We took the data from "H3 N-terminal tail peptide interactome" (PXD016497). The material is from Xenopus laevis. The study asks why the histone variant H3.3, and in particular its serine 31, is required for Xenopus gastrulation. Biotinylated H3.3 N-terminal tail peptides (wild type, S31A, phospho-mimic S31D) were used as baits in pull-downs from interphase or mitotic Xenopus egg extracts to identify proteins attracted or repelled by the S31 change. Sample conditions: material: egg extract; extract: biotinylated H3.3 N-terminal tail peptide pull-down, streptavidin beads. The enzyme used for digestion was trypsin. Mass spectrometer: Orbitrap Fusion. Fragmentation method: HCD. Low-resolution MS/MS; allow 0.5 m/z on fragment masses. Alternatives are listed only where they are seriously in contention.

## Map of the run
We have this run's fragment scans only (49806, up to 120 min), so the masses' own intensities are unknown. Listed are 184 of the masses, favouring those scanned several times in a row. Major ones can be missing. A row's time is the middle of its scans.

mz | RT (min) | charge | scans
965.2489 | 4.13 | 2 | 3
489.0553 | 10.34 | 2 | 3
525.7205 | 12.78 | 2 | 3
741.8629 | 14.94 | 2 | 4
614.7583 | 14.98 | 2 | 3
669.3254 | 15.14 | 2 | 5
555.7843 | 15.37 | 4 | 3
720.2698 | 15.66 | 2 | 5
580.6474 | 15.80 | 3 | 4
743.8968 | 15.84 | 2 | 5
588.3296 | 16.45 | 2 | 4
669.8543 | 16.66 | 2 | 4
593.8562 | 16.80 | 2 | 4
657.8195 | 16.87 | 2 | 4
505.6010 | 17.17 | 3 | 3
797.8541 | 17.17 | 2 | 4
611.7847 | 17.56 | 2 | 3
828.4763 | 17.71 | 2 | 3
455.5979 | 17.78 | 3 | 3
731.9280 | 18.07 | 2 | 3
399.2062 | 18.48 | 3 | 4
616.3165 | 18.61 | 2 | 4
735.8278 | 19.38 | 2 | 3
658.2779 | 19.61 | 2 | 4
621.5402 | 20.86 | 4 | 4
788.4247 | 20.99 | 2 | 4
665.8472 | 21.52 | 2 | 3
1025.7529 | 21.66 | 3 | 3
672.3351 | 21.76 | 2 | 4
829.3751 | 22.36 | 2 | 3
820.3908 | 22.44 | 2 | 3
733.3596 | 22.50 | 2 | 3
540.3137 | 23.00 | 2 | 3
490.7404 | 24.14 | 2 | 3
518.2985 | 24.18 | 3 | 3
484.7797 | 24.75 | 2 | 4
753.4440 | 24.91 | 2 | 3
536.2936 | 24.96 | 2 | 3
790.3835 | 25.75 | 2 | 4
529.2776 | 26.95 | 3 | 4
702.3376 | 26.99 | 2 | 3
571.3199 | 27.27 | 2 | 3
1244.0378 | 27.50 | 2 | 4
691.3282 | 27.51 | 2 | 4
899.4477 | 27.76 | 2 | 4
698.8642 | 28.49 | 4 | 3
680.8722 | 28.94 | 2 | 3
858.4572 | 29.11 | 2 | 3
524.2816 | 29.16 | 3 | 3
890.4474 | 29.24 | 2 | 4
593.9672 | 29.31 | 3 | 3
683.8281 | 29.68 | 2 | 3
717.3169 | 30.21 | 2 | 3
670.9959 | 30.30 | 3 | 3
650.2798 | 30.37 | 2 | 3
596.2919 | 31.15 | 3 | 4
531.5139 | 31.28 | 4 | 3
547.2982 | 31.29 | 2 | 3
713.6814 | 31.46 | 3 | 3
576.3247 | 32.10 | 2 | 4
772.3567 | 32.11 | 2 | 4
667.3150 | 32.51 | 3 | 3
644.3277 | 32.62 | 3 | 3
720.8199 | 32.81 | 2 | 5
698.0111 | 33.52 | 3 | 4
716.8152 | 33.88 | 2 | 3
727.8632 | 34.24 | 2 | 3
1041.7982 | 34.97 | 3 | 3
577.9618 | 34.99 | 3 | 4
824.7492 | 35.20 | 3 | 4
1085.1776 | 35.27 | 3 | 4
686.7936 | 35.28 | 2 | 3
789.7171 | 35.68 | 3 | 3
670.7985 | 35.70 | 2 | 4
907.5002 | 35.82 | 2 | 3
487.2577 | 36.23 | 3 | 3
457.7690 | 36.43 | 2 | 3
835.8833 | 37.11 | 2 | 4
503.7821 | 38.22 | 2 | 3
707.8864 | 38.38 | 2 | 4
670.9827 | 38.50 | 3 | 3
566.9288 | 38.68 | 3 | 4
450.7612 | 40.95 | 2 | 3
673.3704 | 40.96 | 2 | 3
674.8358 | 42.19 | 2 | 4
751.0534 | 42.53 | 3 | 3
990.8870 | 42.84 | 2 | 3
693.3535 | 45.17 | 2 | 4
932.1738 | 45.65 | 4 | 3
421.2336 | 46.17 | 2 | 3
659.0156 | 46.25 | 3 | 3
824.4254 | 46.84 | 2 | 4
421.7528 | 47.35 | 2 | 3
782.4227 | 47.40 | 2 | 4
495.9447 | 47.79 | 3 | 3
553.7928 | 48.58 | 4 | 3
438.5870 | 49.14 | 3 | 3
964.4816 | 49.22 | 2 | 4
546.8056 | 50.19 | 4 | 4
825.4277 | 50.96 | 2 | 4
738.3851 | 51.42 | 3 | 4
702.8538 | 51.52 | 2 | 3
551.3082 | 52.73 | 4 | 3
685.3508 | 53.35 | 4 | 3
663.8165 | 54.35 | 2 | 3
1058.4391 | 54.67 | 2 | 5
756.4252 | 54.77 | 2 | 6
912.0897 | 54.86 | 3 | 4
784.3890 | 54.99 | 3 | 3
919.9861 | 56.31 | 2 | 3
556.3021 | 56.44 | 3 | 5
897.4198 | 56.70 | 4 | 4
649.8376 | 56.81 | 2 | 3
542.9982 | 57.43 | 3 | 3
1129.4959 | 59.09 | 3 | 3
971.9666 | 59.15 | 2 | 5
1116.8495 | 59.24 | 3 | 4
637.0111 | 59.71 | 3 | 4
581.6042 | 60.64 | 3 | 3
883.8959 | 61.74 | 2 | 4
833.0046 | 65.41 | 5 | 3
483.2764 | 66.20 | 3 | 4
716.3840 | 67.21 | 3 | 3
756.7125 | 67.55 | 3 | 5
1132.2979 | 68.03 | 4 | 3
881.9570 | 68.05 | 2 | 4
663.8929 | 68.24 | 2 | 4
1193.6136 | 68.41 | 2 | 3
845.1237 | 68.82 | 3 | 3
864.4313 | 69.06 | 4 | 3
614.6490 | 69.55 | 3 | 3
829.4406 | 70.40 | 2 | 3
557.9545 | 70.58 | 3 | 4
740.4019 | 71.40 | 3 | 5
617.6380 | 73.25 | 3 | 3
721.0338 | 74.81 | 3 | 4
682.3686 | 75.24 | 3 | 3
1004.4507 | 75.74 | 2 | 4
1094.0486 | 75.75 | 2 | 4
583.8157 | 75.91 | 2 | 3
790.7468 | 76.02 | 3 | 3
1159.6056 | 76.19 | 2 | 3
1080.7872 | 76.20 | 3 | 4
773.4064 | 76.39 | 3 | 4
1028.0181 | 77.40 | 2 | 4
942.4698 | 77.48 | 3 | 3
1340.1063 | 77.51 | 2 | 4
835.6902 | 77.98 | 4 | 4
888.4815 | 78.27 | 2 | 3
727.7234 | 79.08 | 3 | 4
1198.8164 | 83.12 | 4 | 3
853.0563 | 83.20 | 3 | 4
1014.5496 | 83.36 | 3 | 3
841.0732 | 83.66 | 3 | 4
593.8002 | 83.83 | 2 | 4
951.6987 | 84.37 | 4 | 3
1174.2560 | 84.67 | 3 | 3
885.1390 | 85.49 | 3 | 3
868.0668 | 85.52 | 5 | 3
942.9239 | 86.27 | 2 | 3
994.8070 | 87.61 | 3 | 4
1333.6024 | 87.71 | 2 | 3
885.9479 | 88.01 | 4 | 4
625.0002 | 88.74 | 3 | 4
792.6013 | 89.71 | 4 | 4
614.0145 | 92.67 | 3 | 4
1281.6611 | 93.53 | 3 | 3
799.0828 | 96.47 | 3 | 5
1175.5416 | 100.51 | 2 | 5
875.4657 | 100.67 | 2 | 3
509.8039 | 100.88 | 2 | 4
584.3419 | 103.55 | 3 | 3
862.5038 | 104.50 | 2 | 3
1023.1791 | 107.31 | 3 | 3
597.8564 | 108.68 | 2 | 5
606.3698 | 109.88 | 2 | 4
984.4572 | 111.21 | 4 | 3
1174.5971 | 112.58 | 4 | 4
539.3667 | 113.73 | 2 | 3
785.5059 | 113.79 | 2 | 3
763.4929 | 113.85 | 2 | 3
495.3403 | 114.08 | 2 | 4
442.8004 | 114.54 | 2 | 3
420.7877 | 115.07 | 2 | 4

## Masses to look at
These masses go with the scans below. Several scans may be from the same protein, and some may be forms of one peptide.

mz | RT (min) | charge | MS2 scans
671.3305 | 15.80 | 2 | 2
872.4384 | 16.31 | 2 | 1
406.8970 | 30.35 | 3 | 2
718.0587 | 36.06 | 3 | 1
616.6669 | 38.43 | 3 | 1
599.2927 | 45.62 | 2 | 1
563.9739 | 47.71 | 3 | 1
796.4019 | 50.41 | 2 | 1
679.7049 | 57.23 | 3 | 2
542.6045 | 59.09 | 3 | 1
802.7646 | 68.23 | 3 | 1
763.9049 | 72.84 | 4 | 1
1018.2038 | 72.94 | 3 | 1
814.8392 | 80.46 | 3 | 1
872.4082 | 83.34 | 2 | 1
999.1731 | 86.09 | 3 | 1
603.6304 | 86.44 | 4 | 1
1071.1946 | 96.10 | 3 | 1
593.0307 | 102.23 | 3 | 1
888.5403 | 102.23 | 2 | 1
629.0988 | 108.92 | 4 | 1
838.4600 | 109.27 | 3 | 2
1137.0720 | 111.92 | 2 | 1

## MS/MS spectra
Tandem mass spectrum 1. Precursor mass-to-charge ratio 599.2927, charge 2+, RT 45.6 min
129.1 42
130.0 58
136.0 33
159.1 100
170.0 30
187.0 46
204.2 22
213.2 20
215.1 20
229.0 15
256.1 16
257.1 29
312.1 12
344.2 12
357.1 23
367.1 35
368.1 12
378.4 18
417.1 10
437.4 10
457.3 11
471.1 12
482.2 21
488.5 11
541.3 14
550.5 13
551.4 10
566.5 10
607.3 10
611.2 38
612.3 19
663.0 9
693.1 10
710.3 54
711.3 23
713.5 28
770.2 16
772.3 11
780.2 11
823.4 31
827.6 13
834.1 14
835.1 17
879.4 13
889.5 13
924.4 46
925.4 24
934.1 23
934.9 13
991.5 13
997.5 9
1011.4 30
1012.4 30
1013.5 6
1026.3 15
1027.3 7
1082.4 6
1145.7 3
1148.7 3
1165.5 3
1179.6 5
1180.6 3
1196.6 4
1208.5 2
Suggested sequence: WSTLVEDYGK
ID confidence: very high
Source protein: 26S proteasome non-ATPase regulatory subunit 12 (Psmd12, Q7ZTL2)
Fragment matches: y1-NH3 = 130.0; y6 = 710.3; y2-NH3 = 187.0; y8 = 924.4; y1-H2O = 129.1; y5 = 611.2; y3 = 367.1; imm(Y) = 136.0; y7 = 823.4; y9 = 1011.4; y8 M+1 = 925.4; y6 M+1 = 711.3; b3-H2O = 357.1; y2 = 204.2; y4 = 482.2; y5 M+1 = 612.3; b2-H2O = 256.1; y3 M+1 = 368.1

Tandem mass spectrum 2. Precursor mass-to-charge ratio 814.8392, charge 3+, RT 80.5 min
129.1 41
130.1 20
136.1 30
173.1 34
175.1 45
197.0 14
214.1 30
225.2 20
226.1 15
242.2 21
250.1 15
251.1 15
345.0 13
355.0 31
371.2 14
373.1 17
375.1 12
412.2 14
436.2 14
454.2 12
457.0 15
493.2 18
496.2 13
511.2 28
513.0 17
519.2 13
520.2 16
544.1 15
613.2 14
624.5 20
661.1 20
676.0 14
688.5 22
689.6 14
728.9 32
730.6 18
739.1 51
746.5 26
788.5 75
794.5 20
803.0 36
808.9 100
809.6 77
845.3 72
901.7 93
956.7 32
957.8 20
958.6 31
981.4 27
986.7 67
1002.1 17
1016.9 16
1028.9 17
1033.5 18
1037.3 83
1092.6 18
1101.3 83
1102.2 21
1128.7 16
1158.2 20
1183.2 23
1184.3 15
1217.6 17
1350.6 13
Suggested sequence: QLQTGLLLVTGPLAINRIPLRR
ID confidence: very high
Source protein: 60S ribosomal protein L6 (rpl6.L, A0A1L8I1W4)
Fragment matches: precursor-H2O³⁺ = 808.9; y16²⁺ = 901.7; y19²⁺ = 1037.3; y20²⁺ = 1101.3; y14²⁺ = 788.5; y15²⁺ = 845.3; y18²⁺ = 986.7; y13²⁺ = 739.1; y1 = 175.1; y17²⁺ = 958.6; a2 = 214.1; b5-NH3 = 511.2; y12²⁺ = 688.5; b2 = 242.2; y21²⁺ = 1158.2; b2-NH3 = 225.2; y13³⁺ = 493.2; b4-NH3 = 454.2

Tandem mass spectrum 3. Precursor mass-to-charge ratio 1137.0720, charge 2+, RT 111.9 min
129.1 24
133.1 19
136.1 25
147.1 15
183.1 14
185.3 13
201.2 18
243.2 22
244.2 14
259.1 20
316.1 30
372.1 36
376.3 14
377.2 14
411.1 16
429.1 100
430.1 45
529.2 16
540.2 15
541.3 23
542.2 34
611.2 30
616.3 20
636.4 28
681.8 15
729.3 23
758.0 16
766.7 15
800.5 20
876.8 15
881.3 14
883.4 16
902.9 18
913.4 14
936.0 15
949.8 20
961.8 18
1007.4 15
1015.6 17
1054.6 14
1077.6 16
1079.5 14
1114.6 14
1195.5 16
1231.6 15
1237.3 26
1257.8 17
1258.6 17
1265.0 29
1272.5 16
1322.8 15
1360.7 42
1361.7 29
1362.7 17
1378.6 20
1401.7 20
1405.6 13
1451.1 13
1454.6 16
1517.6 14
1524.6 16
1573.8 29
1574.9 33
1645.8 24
Suggested sequence: [+42.0106]-AEEGISAGGVMDVNTALQEVLK
ID confidence: very high
Source protein: Small ribosomal subunit protein eS12 (rps12, P47840)
Fragment matches: b4 = 429.1; y12 = 1360.7; b3 = 372.1; b5 = 542.2; y15 M+1 = 1574.9; b6-H2O = 611.2; y15 = 1573.8; y12 M+1 = 1361.7; y1-H2O = 129.1; a8 or y6 = 729.3; y2-NH3 or b2 = 243.2; y5 = 616.3; y7 = 800.5; y9 = 1015.6; b4-H2O = 411.1; y1 = 147.1; y10 = 1114.6; b10 = 913.4

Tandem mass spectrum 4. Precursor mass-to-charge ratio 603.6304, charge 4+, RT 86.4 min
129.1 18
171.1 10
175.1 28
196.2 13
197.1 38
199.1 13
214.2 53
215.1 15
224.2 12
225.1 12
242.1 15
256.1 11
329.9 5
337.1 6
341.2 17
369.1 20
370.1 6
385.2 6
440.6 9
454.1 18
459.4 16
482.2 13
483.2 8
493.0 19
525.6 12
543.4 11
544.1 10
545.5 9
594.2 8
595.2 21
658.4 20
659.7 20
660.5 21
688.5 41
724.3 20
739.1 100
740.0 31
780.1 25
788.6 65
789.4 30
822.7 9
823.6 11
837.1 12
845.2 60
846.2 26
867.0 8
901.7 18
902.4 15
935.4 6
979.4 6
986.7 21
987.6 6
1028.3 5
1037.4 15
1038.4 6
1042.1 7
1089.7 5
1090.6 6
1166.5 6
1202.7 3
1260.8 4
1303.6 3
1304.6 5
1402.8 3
Suggested sequence: QLPTGLLLVTGPLAINRIPLRR
ID confidence: very high
Source protein: a variant or close relative of 60S ribosomal protein L6 (rpl6.L, A0A1L8I1W4)
Fragment matches: y13²⁺ = 739.1; y14²⁺ = 788.6; y15²⁺ = 845.2; a2 = 214.2; y12²⁺ = 688.5; y1 = 175.1; y18²⁺ = 986.7; y20³⁺ = 724.3; y18³⁺ = 658.4; y13³⁺ = 493.0; y16²⁺ = 901.7; b2 = 242.1; y19²⁺ = 1037.4; b2-H2O = 224.2; y11³⁺ = 440.6; b9 = 935.4; y9-H2O = 1090.6; y19-H2O²⁺ = 1028.3; b13 = 1303.6

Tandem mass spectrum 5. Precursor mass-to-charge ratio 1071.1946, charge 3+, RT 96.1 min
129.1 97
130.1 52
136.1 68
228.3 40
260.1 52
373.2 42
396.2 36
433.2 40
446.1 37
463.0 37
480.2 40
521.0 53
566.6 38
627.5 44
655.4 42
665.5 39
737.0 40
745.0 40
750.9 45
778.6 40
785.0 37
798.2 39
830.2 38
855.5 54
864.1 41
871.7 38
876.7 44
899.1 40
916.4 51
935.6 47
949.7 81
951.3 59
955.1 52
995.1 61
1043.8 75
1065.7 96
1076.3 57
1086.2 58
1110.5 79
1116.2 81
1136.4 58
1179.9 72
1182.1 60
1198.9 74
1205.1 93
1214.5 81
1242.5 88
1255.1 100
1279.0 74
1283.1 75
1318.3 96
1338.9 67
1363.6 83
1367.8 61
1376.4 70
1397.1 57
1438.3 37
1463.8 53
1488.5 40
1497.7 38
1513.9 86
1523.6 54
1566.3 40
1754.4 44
Suggested sequence: no confident match

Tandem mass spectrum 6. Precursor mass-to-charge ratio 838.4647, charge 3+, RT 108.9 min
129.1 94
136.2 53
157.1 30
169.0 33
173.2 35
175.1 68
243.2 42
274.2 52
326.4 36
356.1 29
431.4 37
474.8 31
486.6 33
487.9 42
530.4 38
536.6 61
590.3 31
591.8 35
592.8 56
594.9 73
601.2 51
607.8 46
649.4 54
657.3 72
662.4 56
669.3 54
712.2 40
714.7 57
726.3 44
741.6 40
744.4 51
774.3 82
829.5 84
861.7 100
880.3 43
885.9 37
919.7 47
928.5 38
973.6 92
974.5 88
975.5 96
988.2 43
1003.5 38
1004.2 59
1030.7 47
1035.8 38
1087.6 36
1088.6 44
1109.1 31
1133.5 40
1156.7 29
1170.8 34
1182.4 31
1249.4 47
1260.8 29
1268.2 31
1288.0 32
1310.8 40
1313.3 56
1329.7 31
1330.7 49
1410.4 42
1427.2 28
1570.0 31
Suggested sequence: MAGEGRLQEVIEILLSLEKQTR
ID confidence: high
Source protein: 26S proteasome non-ATPase regulatory subunit 12 (Psmd12, Q7ZTL2)
Fragment matches: y6 = 774.3; b12²⁺ = 657.3; y1 = 175.1; b11²⁺ = 592.8; y9 = 1087.6; y11 = 1329.7; y1-H2O = 157.1

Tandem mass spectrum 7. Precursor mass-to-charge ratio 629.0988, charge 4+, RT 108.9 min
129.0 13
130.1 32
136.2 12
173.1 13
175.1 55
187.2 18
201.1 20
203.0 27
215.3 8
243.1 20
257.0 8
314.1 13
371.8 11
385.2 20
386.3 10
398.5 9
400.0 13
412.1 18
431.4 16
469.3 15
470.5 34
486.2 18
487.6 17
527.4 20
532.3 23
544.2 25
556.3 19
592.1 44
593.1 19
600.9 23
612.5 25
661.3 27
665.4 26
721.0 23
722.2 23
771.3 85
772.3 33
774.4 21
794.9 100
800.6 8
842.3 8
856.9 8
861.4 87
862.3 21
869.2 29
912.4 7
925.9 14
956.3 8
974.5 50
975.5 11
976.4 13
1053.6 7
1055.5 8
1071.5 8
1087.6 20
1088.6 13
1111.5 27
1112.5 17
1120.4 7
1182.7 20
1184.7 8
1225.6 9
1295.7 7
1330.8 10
Same neutral mass as scan 6, at another charge and at about the same time. Recurring here: that scan's y1, y6 and y9.
Suggested sequence: MAGEGRLQEVIEILLSLEKQTR
ID confidence: very high
Source protein: 26S proteasome non-ATPase regulatory subunit 12 (Psmd12, Q7ZTL2)
Fragment matches: y21³⁺ = 794.9; y7 = 861.4; y13²⁺ or y20³⁺ = 771.3; y1 = 175.1; y8 = 974.5; b2 = 203.0; y5 = 661.3; y11²⁺ = 665.4; y4 = 532.3; y10²⁺ = 600.9; y7 M+1 = 862.3; y6 = 774.4; y10-H2O or y21-H2O²⁺ = 1182.7; y9 = 1087.6; y7²⁺ = 431.4; y9 M+1 = 1088.6; y8 M+1 = 975.5; b11 = 1184.7; b10 = 1071.5; b19²⁺ = 1055.5; b12-H2O = 1295.7; b10-H2O = 1053.6

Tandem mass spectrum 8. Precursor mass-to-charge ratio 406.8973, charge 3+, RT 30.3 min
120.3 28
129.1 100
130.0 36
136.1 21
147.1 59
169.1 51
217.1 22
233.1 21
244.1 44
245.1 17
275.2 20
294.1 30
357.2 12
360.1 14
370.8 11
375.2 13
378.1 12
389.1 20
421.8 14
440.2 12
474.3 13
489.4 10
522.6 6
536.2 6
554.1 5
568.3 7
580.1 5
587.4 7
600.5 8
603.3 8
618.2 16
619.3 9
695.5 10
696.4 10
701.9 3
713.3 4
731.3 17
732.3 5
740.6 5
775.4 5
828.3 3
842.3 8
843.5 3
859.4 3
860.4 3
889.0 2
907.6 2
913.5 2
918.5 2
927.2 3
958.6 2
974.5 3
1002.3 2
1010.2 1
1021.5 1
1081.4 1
Suggested sequence: LMDQLETLKK
ID confidence: very high
Source protein: Vacuolar protein sorting-associated protein VTA1 homolog (vta1.L, Q66IX6)
Fragment matches: y1-H2O = 129.1; y1 = 147.1; a2 = 217.1; y2 = 275.2; y6 = 731.3; b3 = 360.1; y4 = 489.4; y6 M+1 = 732.3; b6-NH3 = 713.3; y8 = 974.5; y7 = 859.4

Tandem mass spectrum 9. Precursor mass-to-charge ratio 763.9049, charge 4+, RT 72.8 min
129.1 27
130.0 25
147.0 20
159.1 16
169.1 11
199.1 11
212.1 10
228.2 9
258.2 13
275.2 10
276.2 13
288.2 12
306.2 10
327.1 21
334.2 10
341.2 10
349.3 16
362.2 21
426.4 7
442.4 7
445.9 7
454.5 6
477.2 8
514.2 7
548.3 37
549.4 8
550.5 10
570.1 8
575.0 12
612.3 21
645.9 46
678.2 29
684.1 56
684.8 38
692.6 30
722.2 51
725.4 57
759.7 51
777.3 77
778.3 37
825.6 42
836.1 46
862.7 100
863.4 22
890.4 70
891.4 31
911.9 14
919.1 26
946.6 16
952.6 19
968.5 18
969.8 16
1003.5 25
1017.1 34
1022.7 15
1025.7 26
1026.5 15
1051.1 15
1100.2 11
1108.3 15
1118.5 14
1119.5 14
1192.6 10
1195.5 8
Suggested sequence: VDRLAGIINFQRPKDPNDLLNDWSQK
ID confidence: very high
Source protein: 26S proteasome non-ATPase regulatory subunit 12 (Psmd12, Q7ZTL2)
Fragment matches: b15²⁺ = 862.7; y6 = 777.3; y7 = 890.4; b7 = 725.4; b18³⁺ = 684.1; b17³⁺ = 645.9; y4 = 548.3; y6 M+1 = 778.3; y7 M+1 = 891.4; b12²⁺ = 692.6; b18²⁺ = 1025.7; y8 = 1003.5; b6 = 612.3; y3 = 362.2; y1 = 147.0; b9 = 952.6; imm(W) = 159.1; y18²⁺ = 1108.3; y17²⁺ = 1051.1; y9 = 1118.5; y2-NH3 = 258.2; y2 = 275.2; b10²⁺ = 550.5; b9²⁺ = 477.2; b21²⁺ = 1195.5; y4 M+1 = 549.4; y7²⁺ = 445.9

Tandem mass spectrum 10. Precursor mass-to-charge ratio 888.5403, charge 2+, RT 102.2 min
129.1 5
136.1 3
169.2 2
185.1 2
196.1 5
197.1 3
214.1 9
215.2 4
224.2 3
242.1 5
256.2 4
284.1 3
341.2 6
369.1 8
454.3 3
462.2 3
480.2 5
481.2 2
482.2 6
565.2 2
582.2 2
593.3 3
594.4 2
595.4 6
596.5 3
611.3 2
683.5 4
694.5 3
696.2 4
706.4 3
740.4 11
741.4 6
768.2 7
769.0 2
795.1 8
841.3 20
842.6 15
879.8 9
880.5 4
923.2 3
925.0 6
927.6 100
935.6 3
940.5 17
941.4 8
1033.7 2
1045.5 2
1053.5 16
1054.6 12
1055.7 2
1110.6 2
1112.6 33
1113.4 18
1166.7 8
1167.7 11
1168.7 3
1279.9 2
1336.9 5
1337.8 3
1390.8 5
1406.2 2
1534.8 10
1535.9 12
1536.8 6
Suggested sequence: QLPTGLLLVTGPLAINR
ID confidence: very high
Source protein: a variant or close relative of 60S ribosomal protein L6 (rpl6.L, A0A1L8I1W4)
Fragment matches: y8 = 841.3; y9 = 940.5; y10 = 1053.5; y10 M+1 = 1054.6; y15 M+1 = 1535.9; y7 = 740.4; y15 = 1534.8; a2 = 214.1; y9 M+1 = 941.4; y11 = 1166.7; y7 M+1 = 741.4; b2 = 242.1; b5-NH3 = 480.2; y13 = 1336.9; y6 = 683.5; b6-NH3 = 593.3; b2-H2O = 224.2; b7-NH3 = 706.4; b9 = 935.6; y13 M+1 = 1337.8; a6 = 582.2; y12 = 1279.9; b5-NH3 M+1 = 481.2

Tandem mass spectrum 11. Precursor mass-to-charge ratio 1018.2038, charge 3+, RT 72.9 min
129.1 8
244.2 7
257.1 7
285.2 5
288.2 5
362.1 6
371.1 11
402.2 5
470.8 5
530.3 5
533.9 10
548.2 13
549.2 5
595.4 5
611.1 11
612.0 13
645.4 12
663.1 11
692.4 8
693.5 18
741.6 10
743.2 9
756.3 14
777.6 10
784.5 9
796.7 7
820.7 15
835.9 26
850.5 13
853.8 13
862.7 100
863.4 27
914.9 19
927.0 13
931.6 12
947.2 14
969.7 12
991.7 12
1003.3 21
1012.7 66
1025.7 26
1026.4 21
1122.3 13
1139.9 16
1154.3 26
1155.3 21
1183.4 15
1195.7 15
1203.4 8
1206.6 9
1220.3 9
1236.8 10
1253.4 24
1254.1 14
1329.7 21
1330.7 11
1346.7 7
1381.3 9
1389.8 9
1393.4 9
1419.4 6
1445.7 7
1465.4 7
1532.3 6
The same neutral mass as scan 9, in a different charge state and at about the same time. The peaks in common include scan 9's b12²⁺, b15²⁺, b18²⁺, b21²⁺, y3, y4 and y8.
Suggested sequence: VDRLAGIINFQRPKDPNDLLNDWSQK
ID confidence: high
Source protein: 26S proteasome non-ATPase regulatory subunit 12 (Psmd12, Q7ZTL2)
Fragment matches: b15²⁺ = 862.7; y14²⁺ or b22³⁺ = 835.9; b18²⁺ = 1025.7; b22²⁺ = 1253.4; y11 = 1329.7; y8 = 1003.3; b21²⁺ = 1195.7; b24³⁺ = 927.0; y4 = 548.2; b15-NH3²⁺ or b15-H2O²⁺ = 853.8; b25³⁺ = 969.7; b3 = 371.1; y5 = 663.1; y11 M+1 = 1330.7; b24²⁺ = 1389.8; b12²⁺ = 692.4; y2-H2O = 257.1; y3 = 362.1; b6-NH3 = 595.4; y4 M+1 = 549.2; y4-H2O = 530.3

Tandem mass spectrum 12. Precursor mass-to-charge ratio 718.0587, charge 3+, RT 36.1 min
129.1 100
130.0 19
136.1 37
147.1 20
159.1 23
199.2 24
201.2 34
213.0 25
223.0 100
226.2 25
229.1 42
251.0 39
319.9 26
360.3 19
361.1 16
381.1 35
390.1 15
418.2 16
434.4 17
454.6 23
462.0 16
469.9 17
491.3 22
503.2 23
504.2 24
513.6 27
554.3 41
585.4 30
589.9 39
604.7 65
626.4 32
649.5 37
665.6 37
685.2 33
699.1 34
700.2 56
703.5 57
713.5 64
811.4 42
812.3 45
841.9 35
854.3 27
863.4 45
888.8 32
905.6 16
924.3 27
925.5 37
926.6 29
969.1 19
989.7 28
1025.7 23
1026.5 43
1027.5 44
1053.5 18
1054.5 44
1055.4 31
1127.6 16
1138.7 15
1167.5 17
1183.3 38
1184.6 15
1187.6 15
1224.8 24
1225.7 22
Suggested sequence: VELKDQSKPTPLILDDQGR
ID confidence: very high
Source protein: U4/U6 small nuclear ribonucleoprotein Prp3 (prpf3.S, A0A8J1LLJ6)
Fragment matches: y16³⁺ = 604.7; b6 = 713.5; y6 = 703.5; y18²⁺ = 1027.5; y9 = 1026.5; b2 = 229.1; y15²⁺ = 841.9; a2 = 201.2; b5 = 585.4; b18²⁺ = 989.7; b9²⁺ or y9²⁺ = 513.6; y11 = 1224.8; b9-H2O²⁺ = 504.2; b9 = 1025.7; y11 M+1 = 1225.7; y3 = 360.3; y10 = 1127.6

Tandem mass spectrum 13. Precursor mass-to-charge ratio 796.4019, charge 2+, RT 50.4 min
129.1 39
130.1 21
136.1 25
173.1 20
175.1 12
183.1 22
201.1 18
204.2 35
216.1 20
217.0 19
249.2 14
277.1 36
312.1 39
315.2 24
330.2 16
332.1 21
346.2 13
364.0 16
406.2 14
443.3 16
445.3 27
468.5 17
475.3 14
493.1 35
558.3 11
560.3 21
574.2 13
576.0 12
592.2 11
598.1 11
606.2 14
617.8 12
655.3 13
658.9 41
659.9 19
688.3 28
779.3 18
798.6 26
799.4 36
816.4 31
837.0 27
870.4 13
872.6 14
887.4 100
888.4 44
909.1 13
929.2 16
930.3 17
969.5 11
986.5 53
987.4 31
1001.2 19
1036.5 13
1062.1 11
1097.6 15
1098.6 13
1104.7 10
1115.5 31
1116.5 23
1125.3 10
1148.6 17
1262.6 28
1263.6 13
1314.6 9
Suggested sequence: ISEFEVAQQDLQGK
ID confidence: very high
Source protein: Ribosome receptor lysine/proline rich domain-containing protein (XELAEV_18039843mg, A0A974C8H9)
Fragment matches: y8 = 887.4; y9 = 986.5; y8 M+1 = 888.4; b3-H2O = 312.1; y1-H2O = 129.1; y7-NH3 = 799.4; y2 = 204.2; y10 = 1115.5; y7 = 816.4; y9 M+1 = 987.4; y6 = 688.3; y11 = 1262.6; y4 = 445.3; y3-NH3 = 315.2; y10 M+1 = 1116.5; b2-H2O = 183.1; y5 = 560.3; y3 = 332.1; a2 = 173.1; b2 = 201.1; b3 = 330.2; y10-H2O = 1097.6; b5 = 606.2; y8-NH3 = 870.4; y11 M+1 = 1263.6; y10-H2O M+1 = 1098.6; y10²⁺ = 558.3; y9-NH3 = 969.5

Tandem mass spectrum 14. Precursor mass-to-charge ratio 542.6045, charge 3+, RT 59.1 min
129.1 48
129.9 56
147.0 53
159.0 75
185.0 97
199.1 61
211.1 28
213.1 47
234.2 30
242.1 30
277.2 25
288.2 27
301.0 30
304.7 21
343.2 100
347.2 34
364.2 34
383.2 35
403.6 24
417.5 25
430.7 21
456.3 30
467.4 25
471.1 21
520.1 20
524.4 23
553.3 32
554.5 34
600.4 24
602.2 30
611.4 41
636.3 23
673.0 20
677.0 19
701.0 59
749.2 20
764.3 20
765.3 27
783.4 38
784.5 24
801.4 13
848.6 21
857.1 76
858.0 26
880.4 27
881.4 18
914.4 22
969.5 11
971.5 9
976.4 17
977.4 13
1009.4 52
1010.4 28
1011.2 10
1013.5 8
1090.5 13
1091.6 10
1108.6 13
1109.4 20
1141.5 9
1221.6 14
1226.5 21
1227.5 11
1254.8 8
Suggested sequence: WSMLVEDYGKELR
ID confidence: very high
Source protein: a variant or close relative of 26S proteasome non-ATPase regulatory subunit 12 (Psmd12, Q7ZTL2)
Fragment matches: imm(W) = 159.0; y8 = 1009.4; y10²⁺ = 611.4; y6²⁺ = 383.2; y5 = 602.2; y8 M+1 = 1010.4; y2 = 288.2; y6 = 765.3; y7 = 880.4; y3 = 417.5; y11²⁺ = 677.0; y7 M+1 = 881.4; y10 = 1221.6; y9 = 1108.6

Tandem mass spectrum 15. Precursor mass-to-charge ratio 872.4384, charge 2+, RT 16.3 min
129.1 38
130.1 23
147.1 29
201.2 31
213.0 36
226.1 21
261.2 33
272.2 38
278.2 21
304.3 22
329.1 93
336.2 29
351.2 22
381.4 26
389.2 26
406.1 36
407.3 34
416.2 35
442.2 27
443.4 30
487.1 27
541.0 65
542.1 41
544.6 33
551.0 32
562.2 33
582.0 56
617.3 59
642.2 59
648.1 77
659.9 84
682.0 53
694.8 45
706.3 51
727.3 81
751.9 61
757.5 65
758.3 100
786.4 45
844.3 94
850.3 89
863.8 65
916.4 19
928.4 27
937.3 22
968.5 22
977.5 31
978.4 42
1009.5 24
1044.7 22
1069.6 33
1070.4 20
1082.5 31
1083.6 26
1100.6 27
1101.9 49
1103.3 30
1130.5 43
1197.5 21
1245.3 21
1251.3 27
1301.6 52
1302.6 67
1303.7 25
Suggested sequence: AEQISNGAQVQDLQNK with an M+1 precursor
ID confidence: very high
Source protein: Ribosome receptor lysine/proline rich domain-containing protein (XELAEV_18039843mg, A0A974C8H9)
Fragment matches: y7 = 844.3; b3 = 329.1; y5 = 617.3; y12 = 1301.6; y1-H2O = 129.1; y2 = 261.2; y10²⁺ = 551.0; b2 = 201.2; y1 = 147.1; b4 = 442.2; y8²⁺ = 487.1; y10 = 1100.6; y3 = 389.2; y11-NH3 = 1197.5

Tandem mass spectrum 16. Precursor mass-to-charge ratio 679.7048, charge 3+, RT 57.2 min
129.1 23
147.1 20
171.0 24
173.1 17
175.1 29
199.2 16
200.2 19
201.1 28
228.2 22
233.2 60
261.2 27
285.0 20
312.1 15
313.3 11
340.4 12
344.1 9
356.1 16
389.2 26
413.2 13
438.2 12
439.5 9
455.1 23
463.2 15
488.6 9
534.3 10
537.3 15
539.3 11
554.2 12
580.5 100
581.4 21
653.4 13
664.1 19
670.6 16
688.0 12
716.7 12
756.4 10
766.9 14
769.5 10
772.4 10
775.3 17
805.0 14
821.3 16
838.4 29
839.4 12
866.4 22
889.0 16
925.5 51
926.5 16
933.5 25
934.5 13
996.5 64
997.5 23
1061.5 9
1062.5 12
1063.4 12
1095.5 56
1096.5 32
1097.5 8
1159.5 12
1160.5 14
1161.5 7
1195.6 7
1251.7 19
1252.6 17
Suggested sequence: FLQVANLGVVASGQNNIHR
ID confidence: very high
Source protein: AP-3 complex subunit beta (ap3b1.L, Q52KY5)
Fragment matches: y9 = 996.5; a2 = 233.2; y10 = 1095.5; y8 = 925.5; y10 M+1 = 1096.5; y7 = 838.4; y1 = 175.1; b2 = 261.2; b3 = 389.2; y9 M+1 = 997.5; y12 = 1251.7; y15²⁺ = 775.3; y12 M+1 = 1252.6; y8 M+1 = 926.5; y17²⁺ = 889.0; y2 = 312.1; y5 = 653.4; y7 M+1 = 839.4; y4 = 539.3; b7-NH3 = 769.5

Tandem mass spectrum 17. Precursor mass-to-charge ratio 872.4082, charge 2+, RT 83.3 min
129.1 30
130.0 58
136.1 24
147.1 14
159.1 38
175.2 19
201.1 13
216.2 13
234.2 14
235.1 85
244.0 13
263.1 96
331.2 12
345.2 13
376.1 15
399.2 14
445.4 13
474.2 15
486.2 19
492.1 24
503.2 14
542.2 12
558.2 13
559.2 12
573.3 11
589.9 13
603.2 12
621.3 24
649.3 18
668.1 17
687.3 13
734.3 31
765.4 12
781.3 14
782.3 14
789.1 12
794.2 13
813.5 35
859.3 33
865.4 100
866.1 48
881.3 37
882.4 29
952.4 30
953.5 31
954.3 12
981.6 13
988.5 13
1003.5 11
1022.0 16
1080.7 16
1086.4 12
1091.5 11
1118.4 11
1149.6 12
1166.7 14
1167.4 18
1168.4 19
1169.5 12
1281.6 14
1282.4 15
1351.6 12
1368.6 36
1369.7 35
Suggested sequence: DFLSNSQAFLEEESK
ID confidence: very high
Source protein: Pericentriolar material 1 protein (pcm1, Q9PVV4)
Fragment matches: b2 = 263.1; a2 = 235.1; y1-NH3 = 130.0; y7 = 881.3; y12 = 1368.6; y12 M+1 = 1369.7; y6 = 734.3; y8 = 952.4; y1-H2O = 129.1; y4 = 492.1; y5 = 621.3; y10 = 1167.4; b3 = 376.1; y4-H2O = 474.2; y2 = 234.2; y11 = 1281.6; y1 = 147.1; y2-H2O = 216.2; y5-H2O = 603.2; y12-NH3 = 1351.6

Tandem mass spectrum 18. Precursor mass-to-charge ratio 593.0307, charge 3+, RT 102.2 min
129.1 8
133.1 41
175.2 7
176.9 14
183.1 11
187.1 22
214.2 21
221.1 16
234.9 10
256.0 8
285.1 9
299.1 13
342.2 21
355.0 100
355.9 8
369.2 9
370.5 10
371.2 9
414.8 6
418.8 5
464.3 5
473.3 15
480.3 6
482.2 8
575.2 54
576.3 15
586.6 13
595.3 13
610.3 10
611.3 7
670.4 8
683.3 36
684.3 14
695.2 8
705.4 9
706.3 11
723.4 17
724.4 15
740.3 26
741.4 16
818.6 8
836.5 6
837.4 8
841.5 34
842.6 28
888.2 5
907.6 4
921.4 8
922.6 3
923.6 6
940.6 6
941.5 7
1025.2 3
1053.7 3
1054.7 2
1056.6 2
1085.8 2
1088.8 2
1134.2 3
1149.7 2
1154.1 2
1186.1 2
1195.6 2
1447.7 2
Suggested sequence: QLPTGLLLVTGPLAINR with an M+1 precursor
ID confidence: very high
Source protein: a variant or close relative of 60S ribosomal protein L6 (rpl6.L, A0A1L8I1W4)
Fragment matches: y6 = 683.3; y8 = 841.5; y7 = 740.3; y6²⁺ = 342.2; a2 = 214.2; b7 = 723.4; y7 M+1 = 741.4; y4 = 473.3; y6 M+1 = 684.3; b7-NH3 = 706.3; b6 = 610.3; b7-H2O = 705.4; y1 = 175.2; b8 = 836.5; y9 = 940.6; b5-NH3 = 480.3; b8²⁺ = 418.8; y10 = 1053.7; y10 M+1 = 1054.7

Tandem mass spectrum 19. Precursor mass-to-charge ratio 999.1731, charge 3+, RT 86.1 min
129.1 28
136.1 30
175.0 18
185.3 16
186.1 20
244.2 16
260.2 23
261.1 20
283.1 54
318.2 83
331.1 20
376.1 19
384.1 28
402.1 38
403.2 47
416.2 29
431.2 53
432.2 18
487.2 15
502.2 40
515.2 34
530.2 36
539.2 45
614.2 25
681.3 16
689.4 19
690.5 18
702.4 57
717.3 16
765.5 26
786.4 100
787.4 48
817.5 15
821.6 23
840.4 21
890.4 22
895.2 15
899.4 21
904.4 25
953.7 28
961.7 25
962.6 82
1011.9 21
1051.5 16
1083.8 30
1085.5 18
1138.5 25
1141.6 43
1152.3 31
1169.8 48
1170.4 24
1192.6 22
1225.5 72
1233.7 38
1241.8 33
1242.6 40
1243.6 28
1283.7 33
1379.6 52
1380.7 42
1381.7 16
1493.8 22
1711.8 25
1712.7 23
Suggested sequence: GPYLVQGDGSVPFWIHTGNAIPSADQIR
ID confidence: very high
Source protein: Protein ERGIC-53 (lman1.L, A0A1L8I2Q0)
Fragment matches: y7 = 786.4; b3 = 318.2; b4 = 431.2; y13 = 1379.6; y22²⁺ = 1169.8; y7 M+1 = 787.4; a4 = 403.2; y11 = 1141.6; y13 M+1 = 1380.7; y12 = 1242.6; y23²⁺ = 1233.7; b5 = 530.2; y20²⁺ = 1083.8; imm(Y) = 136.1; y3 = 416.2; y12 M+1 = 1243.6; b12 = 1170.4; y18²⁺ = 1011.9; y8 = 899.4; y15²⁺ = 840.4; y6 = 689.4; y1 = 175.0; b4 M+1 = 432.2

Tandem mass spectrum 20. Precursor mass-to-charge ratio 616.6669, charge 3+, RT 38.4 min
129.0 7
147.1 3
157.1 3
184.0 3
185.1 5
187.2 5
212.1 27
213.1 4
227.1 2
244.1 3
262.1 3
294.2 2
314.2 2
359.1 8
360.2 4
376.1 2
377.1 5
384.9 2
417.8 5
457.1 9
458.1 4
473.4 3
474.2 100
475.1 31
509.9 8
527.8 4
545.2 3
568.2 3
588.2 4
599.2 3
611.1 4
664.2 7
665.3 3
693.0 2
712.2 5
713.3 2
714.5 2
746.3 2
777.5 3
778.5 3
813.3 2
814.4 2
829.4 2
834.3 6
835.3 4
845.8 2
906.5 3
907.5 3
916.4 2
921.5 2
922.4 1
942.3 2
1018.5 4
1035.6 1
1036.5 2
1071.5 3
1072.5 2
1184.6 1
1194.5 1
Suggested sequence: SRPINSGTEEILEKFK
ID confidence: very high
Source protein: Trifunctional enzyme subunit alpha, mitochondrial (hadha.L, A0A8J0VDZ9)
Fragment matches: y3²⁺ = 212.1; b7 = 712.2; y1 = 147.1; y7 = 906.5; b10 = 1071.5; y6 = 777.5; b2 = 244.1; b2-NH3 = 227.1; y2 = 294.2; b10 M+1 = 1072.5; b7 M+1 = 713.3; y8 = 1035.6; b11 = 1184.6

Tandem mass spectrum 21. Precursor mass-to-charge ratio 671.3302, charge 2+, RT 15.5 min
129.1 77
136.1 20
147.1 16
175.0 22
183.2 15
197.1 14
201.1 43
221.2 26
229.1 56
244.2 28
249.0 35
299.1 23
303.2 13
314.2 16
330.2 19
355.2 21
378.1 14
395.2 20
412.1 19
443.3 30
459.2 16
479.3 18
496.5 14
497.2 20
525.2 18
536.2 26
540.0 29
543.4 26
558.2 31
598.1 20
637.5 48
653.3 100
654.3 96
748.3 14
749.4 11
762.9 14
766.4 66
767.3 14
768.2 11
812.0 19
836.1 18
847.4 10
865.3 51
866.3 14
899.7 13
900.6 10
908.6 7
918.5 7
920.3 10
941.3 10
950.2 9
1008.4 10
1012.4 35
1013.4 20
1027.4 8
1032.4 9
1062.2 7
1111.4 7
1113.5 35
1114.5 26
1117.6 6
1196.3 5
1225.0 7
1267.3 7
Suggested sequence: VETFVETGSGTSK
ID confidence: very high
Source protein: Interferon-inducible double-stranded RNA-dependent protein kinase activator A homolog A (prkra-a, Q7ZYA5) (or a close relative)
Fragment matches: y1-H2O = 129.1; y8 = 766.4; b2 = 229.1; y9 = 865.3; y7 = 637.5; a2 = 201.1; y10 = 1012.4; y11 = 1113.5; b5-H2O = 558.2; y11 M+1 = 1114.5; y6 = 536.2; y10 M+1 = 1013.4; b3 = 330.2; y5 = 479.3; y1 = 147.1; b4-H2O = 459.2; y8 M+1 = 767.3; y8-H2O = 748.3; y9 M+1 = 866.3; y9-H2O = 847.4

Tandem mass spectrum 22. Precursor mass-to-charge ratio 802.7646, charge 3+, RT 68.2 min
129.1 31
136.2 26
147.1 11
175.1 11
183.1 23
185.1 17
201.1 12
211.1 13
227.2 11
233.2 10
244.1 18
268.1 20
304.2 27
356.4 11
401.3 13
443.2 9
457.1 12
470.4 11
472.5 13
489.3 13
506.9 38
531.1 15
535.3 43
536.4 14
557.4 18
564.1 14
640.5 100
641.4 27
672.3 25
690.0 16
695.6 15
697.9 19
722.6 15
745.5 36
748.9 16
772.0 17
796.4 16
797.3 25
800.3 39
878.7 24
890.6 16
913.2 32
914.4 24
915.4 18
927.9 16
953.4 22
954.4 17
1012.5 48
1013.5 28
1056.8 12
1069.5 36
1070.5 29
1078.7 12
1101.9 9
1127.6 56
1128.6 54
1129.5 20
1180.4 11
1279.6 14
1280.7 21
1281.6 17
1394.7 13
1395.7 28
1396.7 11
Suggested sequence: RMGLVDQLVDPLGPGLKSPEER
ID confidence: very high
Source protein: Trifunctional enzyme subunit alpha, mitochondrial (hadha.L, A0A8J0VDZ9)
Fragment matches: y12²⁺ = 640.5; b10 = 1127.6; y9 or b9 = 1012.5; y10²⁺ = 535.3; b7 = 800.3; b9²⁺ or y9²⁺ = 506.9; y6 = 745.5; y10 = 1069.5; b8 = 913.2; a1 = 129.1; y10 M+1 = 1070.5; y2 = 304.2; b6 = 672.3; y13²⁺ or b13²⁺ = 697.9; b5 = 557.4; y12 = 1279.6; y13 or b13 = 1394.7; b8²⁺ = 457.1; y1 = 175.1

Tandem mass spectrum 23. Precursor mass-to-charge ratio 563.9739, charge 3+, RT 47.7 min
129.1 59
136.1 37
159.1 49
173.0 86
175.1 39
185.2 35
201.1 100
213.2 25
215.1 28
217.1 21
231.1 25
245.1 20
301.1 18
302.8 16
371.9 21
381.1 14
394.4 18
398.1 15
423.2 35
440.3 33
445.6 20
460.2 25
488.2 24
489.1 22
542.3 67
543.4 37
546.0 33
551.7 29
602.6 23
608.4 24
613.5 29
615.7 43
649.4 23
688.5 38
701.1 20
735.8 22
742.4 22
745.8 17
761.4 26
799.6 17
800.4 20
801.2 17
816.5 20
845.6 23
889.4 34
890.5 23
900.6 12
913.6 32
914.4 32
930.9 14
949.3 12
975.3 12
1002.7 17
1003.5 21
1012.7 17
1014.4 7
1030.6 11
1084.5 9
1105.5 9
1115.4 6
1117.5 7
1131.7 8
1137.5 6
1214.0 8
Suggested sequence: AEIGSTEIEFAPGKIK
ID confidence: very high
Source protein: RNA 3'-terminal phosphate cyclase (XELAEV_18023422mg, A0A974D507)
Fragment matches: b2 = 201.1; a2 = 173.0; y5 = 542.3; y1-H2O = 129.1; b7 = 688.5; y8 = 889.4; b5-H2O = 440.3; y6 = 613.5; y8 M+1 = 890.5; y7-H2O = 742.4; y8²⁺ or y4 = 445.6; y9 = 1002.7; y14²⁺ = 745.8; y10 = 1131.7

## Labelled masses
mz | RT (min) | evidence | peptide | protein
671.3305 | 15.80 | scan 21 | VETFVETGSGTSK | prkra-a (or a close relative)
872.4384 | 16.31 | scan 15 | AEQISNGAQVQDLQNK with an M+1 precursor | Ribosome receptor lysine/proline rich domain-containing protein (A0A974C8H9)
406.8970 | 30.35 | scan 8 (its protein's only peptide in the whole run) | LMDQLETLKK | vta1.L (rests on one peptide)
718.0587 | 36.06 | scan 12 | VELKDQSKPTPLILDDQGR | prpf3.S
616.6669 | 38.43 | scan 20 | SRPINSGTEEILEKFK | hadha.L
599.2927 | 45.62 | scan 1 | WSTLVEDYGK | Psmd12
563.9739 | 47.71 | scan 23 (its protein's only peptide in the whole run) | AEIGSTEIEFAPGKIK | RNA 3'-terminal phosphate cyclase (A0A974D507) (rests on one peptide)
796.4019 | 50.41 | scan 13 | ISEFEVAQQDLQGK | Ribosome receptor lysine/proline rich domain-containing protein (A0A974C8H9)
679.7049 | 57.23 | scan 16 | FLQVANLGVVASGQNNIHR | ap3b1.L
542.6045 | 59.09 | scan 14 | WSMLVEDYGKELR | a variant or close relative of Psmd12
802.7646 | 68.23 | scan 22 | RMGLVDQLVDPLGPGLKSPEER | hadha.L
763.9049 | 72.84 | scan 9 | VDRLAGIINFQRPKDPNDLLNDWSQK | Psmd12
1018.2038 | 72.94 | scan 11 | VDRLAGIINFQRPKDPNDLLNDWSQK | Psmd12
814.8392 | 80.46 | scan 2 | QLQTGLLLVTGPLAINRIPLRR | rpl6.L
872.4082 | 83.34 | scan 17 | DFLSNSQAFLEEESK | pcm1
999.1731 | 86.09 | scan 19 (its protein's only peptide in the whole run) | GPYLVQGDGSVPFWIHTGNAIPSADQIR | lman1.L (rests on one peptide)
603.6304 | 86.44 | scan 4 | QLPTGLLLVTGPLAINRIPLRR | a variant or close relative of rpl6.L
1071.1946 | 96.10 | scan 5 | no label | -
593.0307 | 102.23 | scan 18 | QLPTGLLLVTGPLAINR with an M+1 precursor | a variant or close relative of rpl6.L
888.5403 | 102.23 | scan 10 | QLPTGLLLVTGPLAINR | a variant or close relative of rpl6.L
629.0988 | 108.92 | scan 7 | MAGEGRLQEVIEILLSLEKQTR | Psmd12
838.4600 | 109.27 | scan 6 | MAGEGRLQEVIEILLSLEKQTR | Psmd12
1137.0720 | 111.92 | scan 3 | [+42.0106]-AEEGISAGGVMDVNTALQEVLK | rps12

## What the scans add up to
- Scans 1, 6, 7, 9, 11 and 14: 4 peptides of 26S proteasome non-ATPase regulatory subunit 12 (Psmd12, Q7ZTL2) or of its close relatives.
- Scans 2, 4, 10 and 18: 3 peptides of 60S ribosomal protein L6 (rpl6.L, A0A1L8I1W4) or of its close relatives.
- Scans 13 and 15: 2 peptides of Ribosome receptor lysine/proline rich domain-containing protein (XELAEV_18039843mg, A0A974C8H9). These scans cover residues 516-529 and 834-849 of its 1361 residues.
- Scans 20 and 22: 2 peptides of Trifunctional enzyme subunit alpha, mitochondrial (hadha.L, A0A8J0VDZ9). These scans cover residues 211-232 and 642-657 of its 760 residues.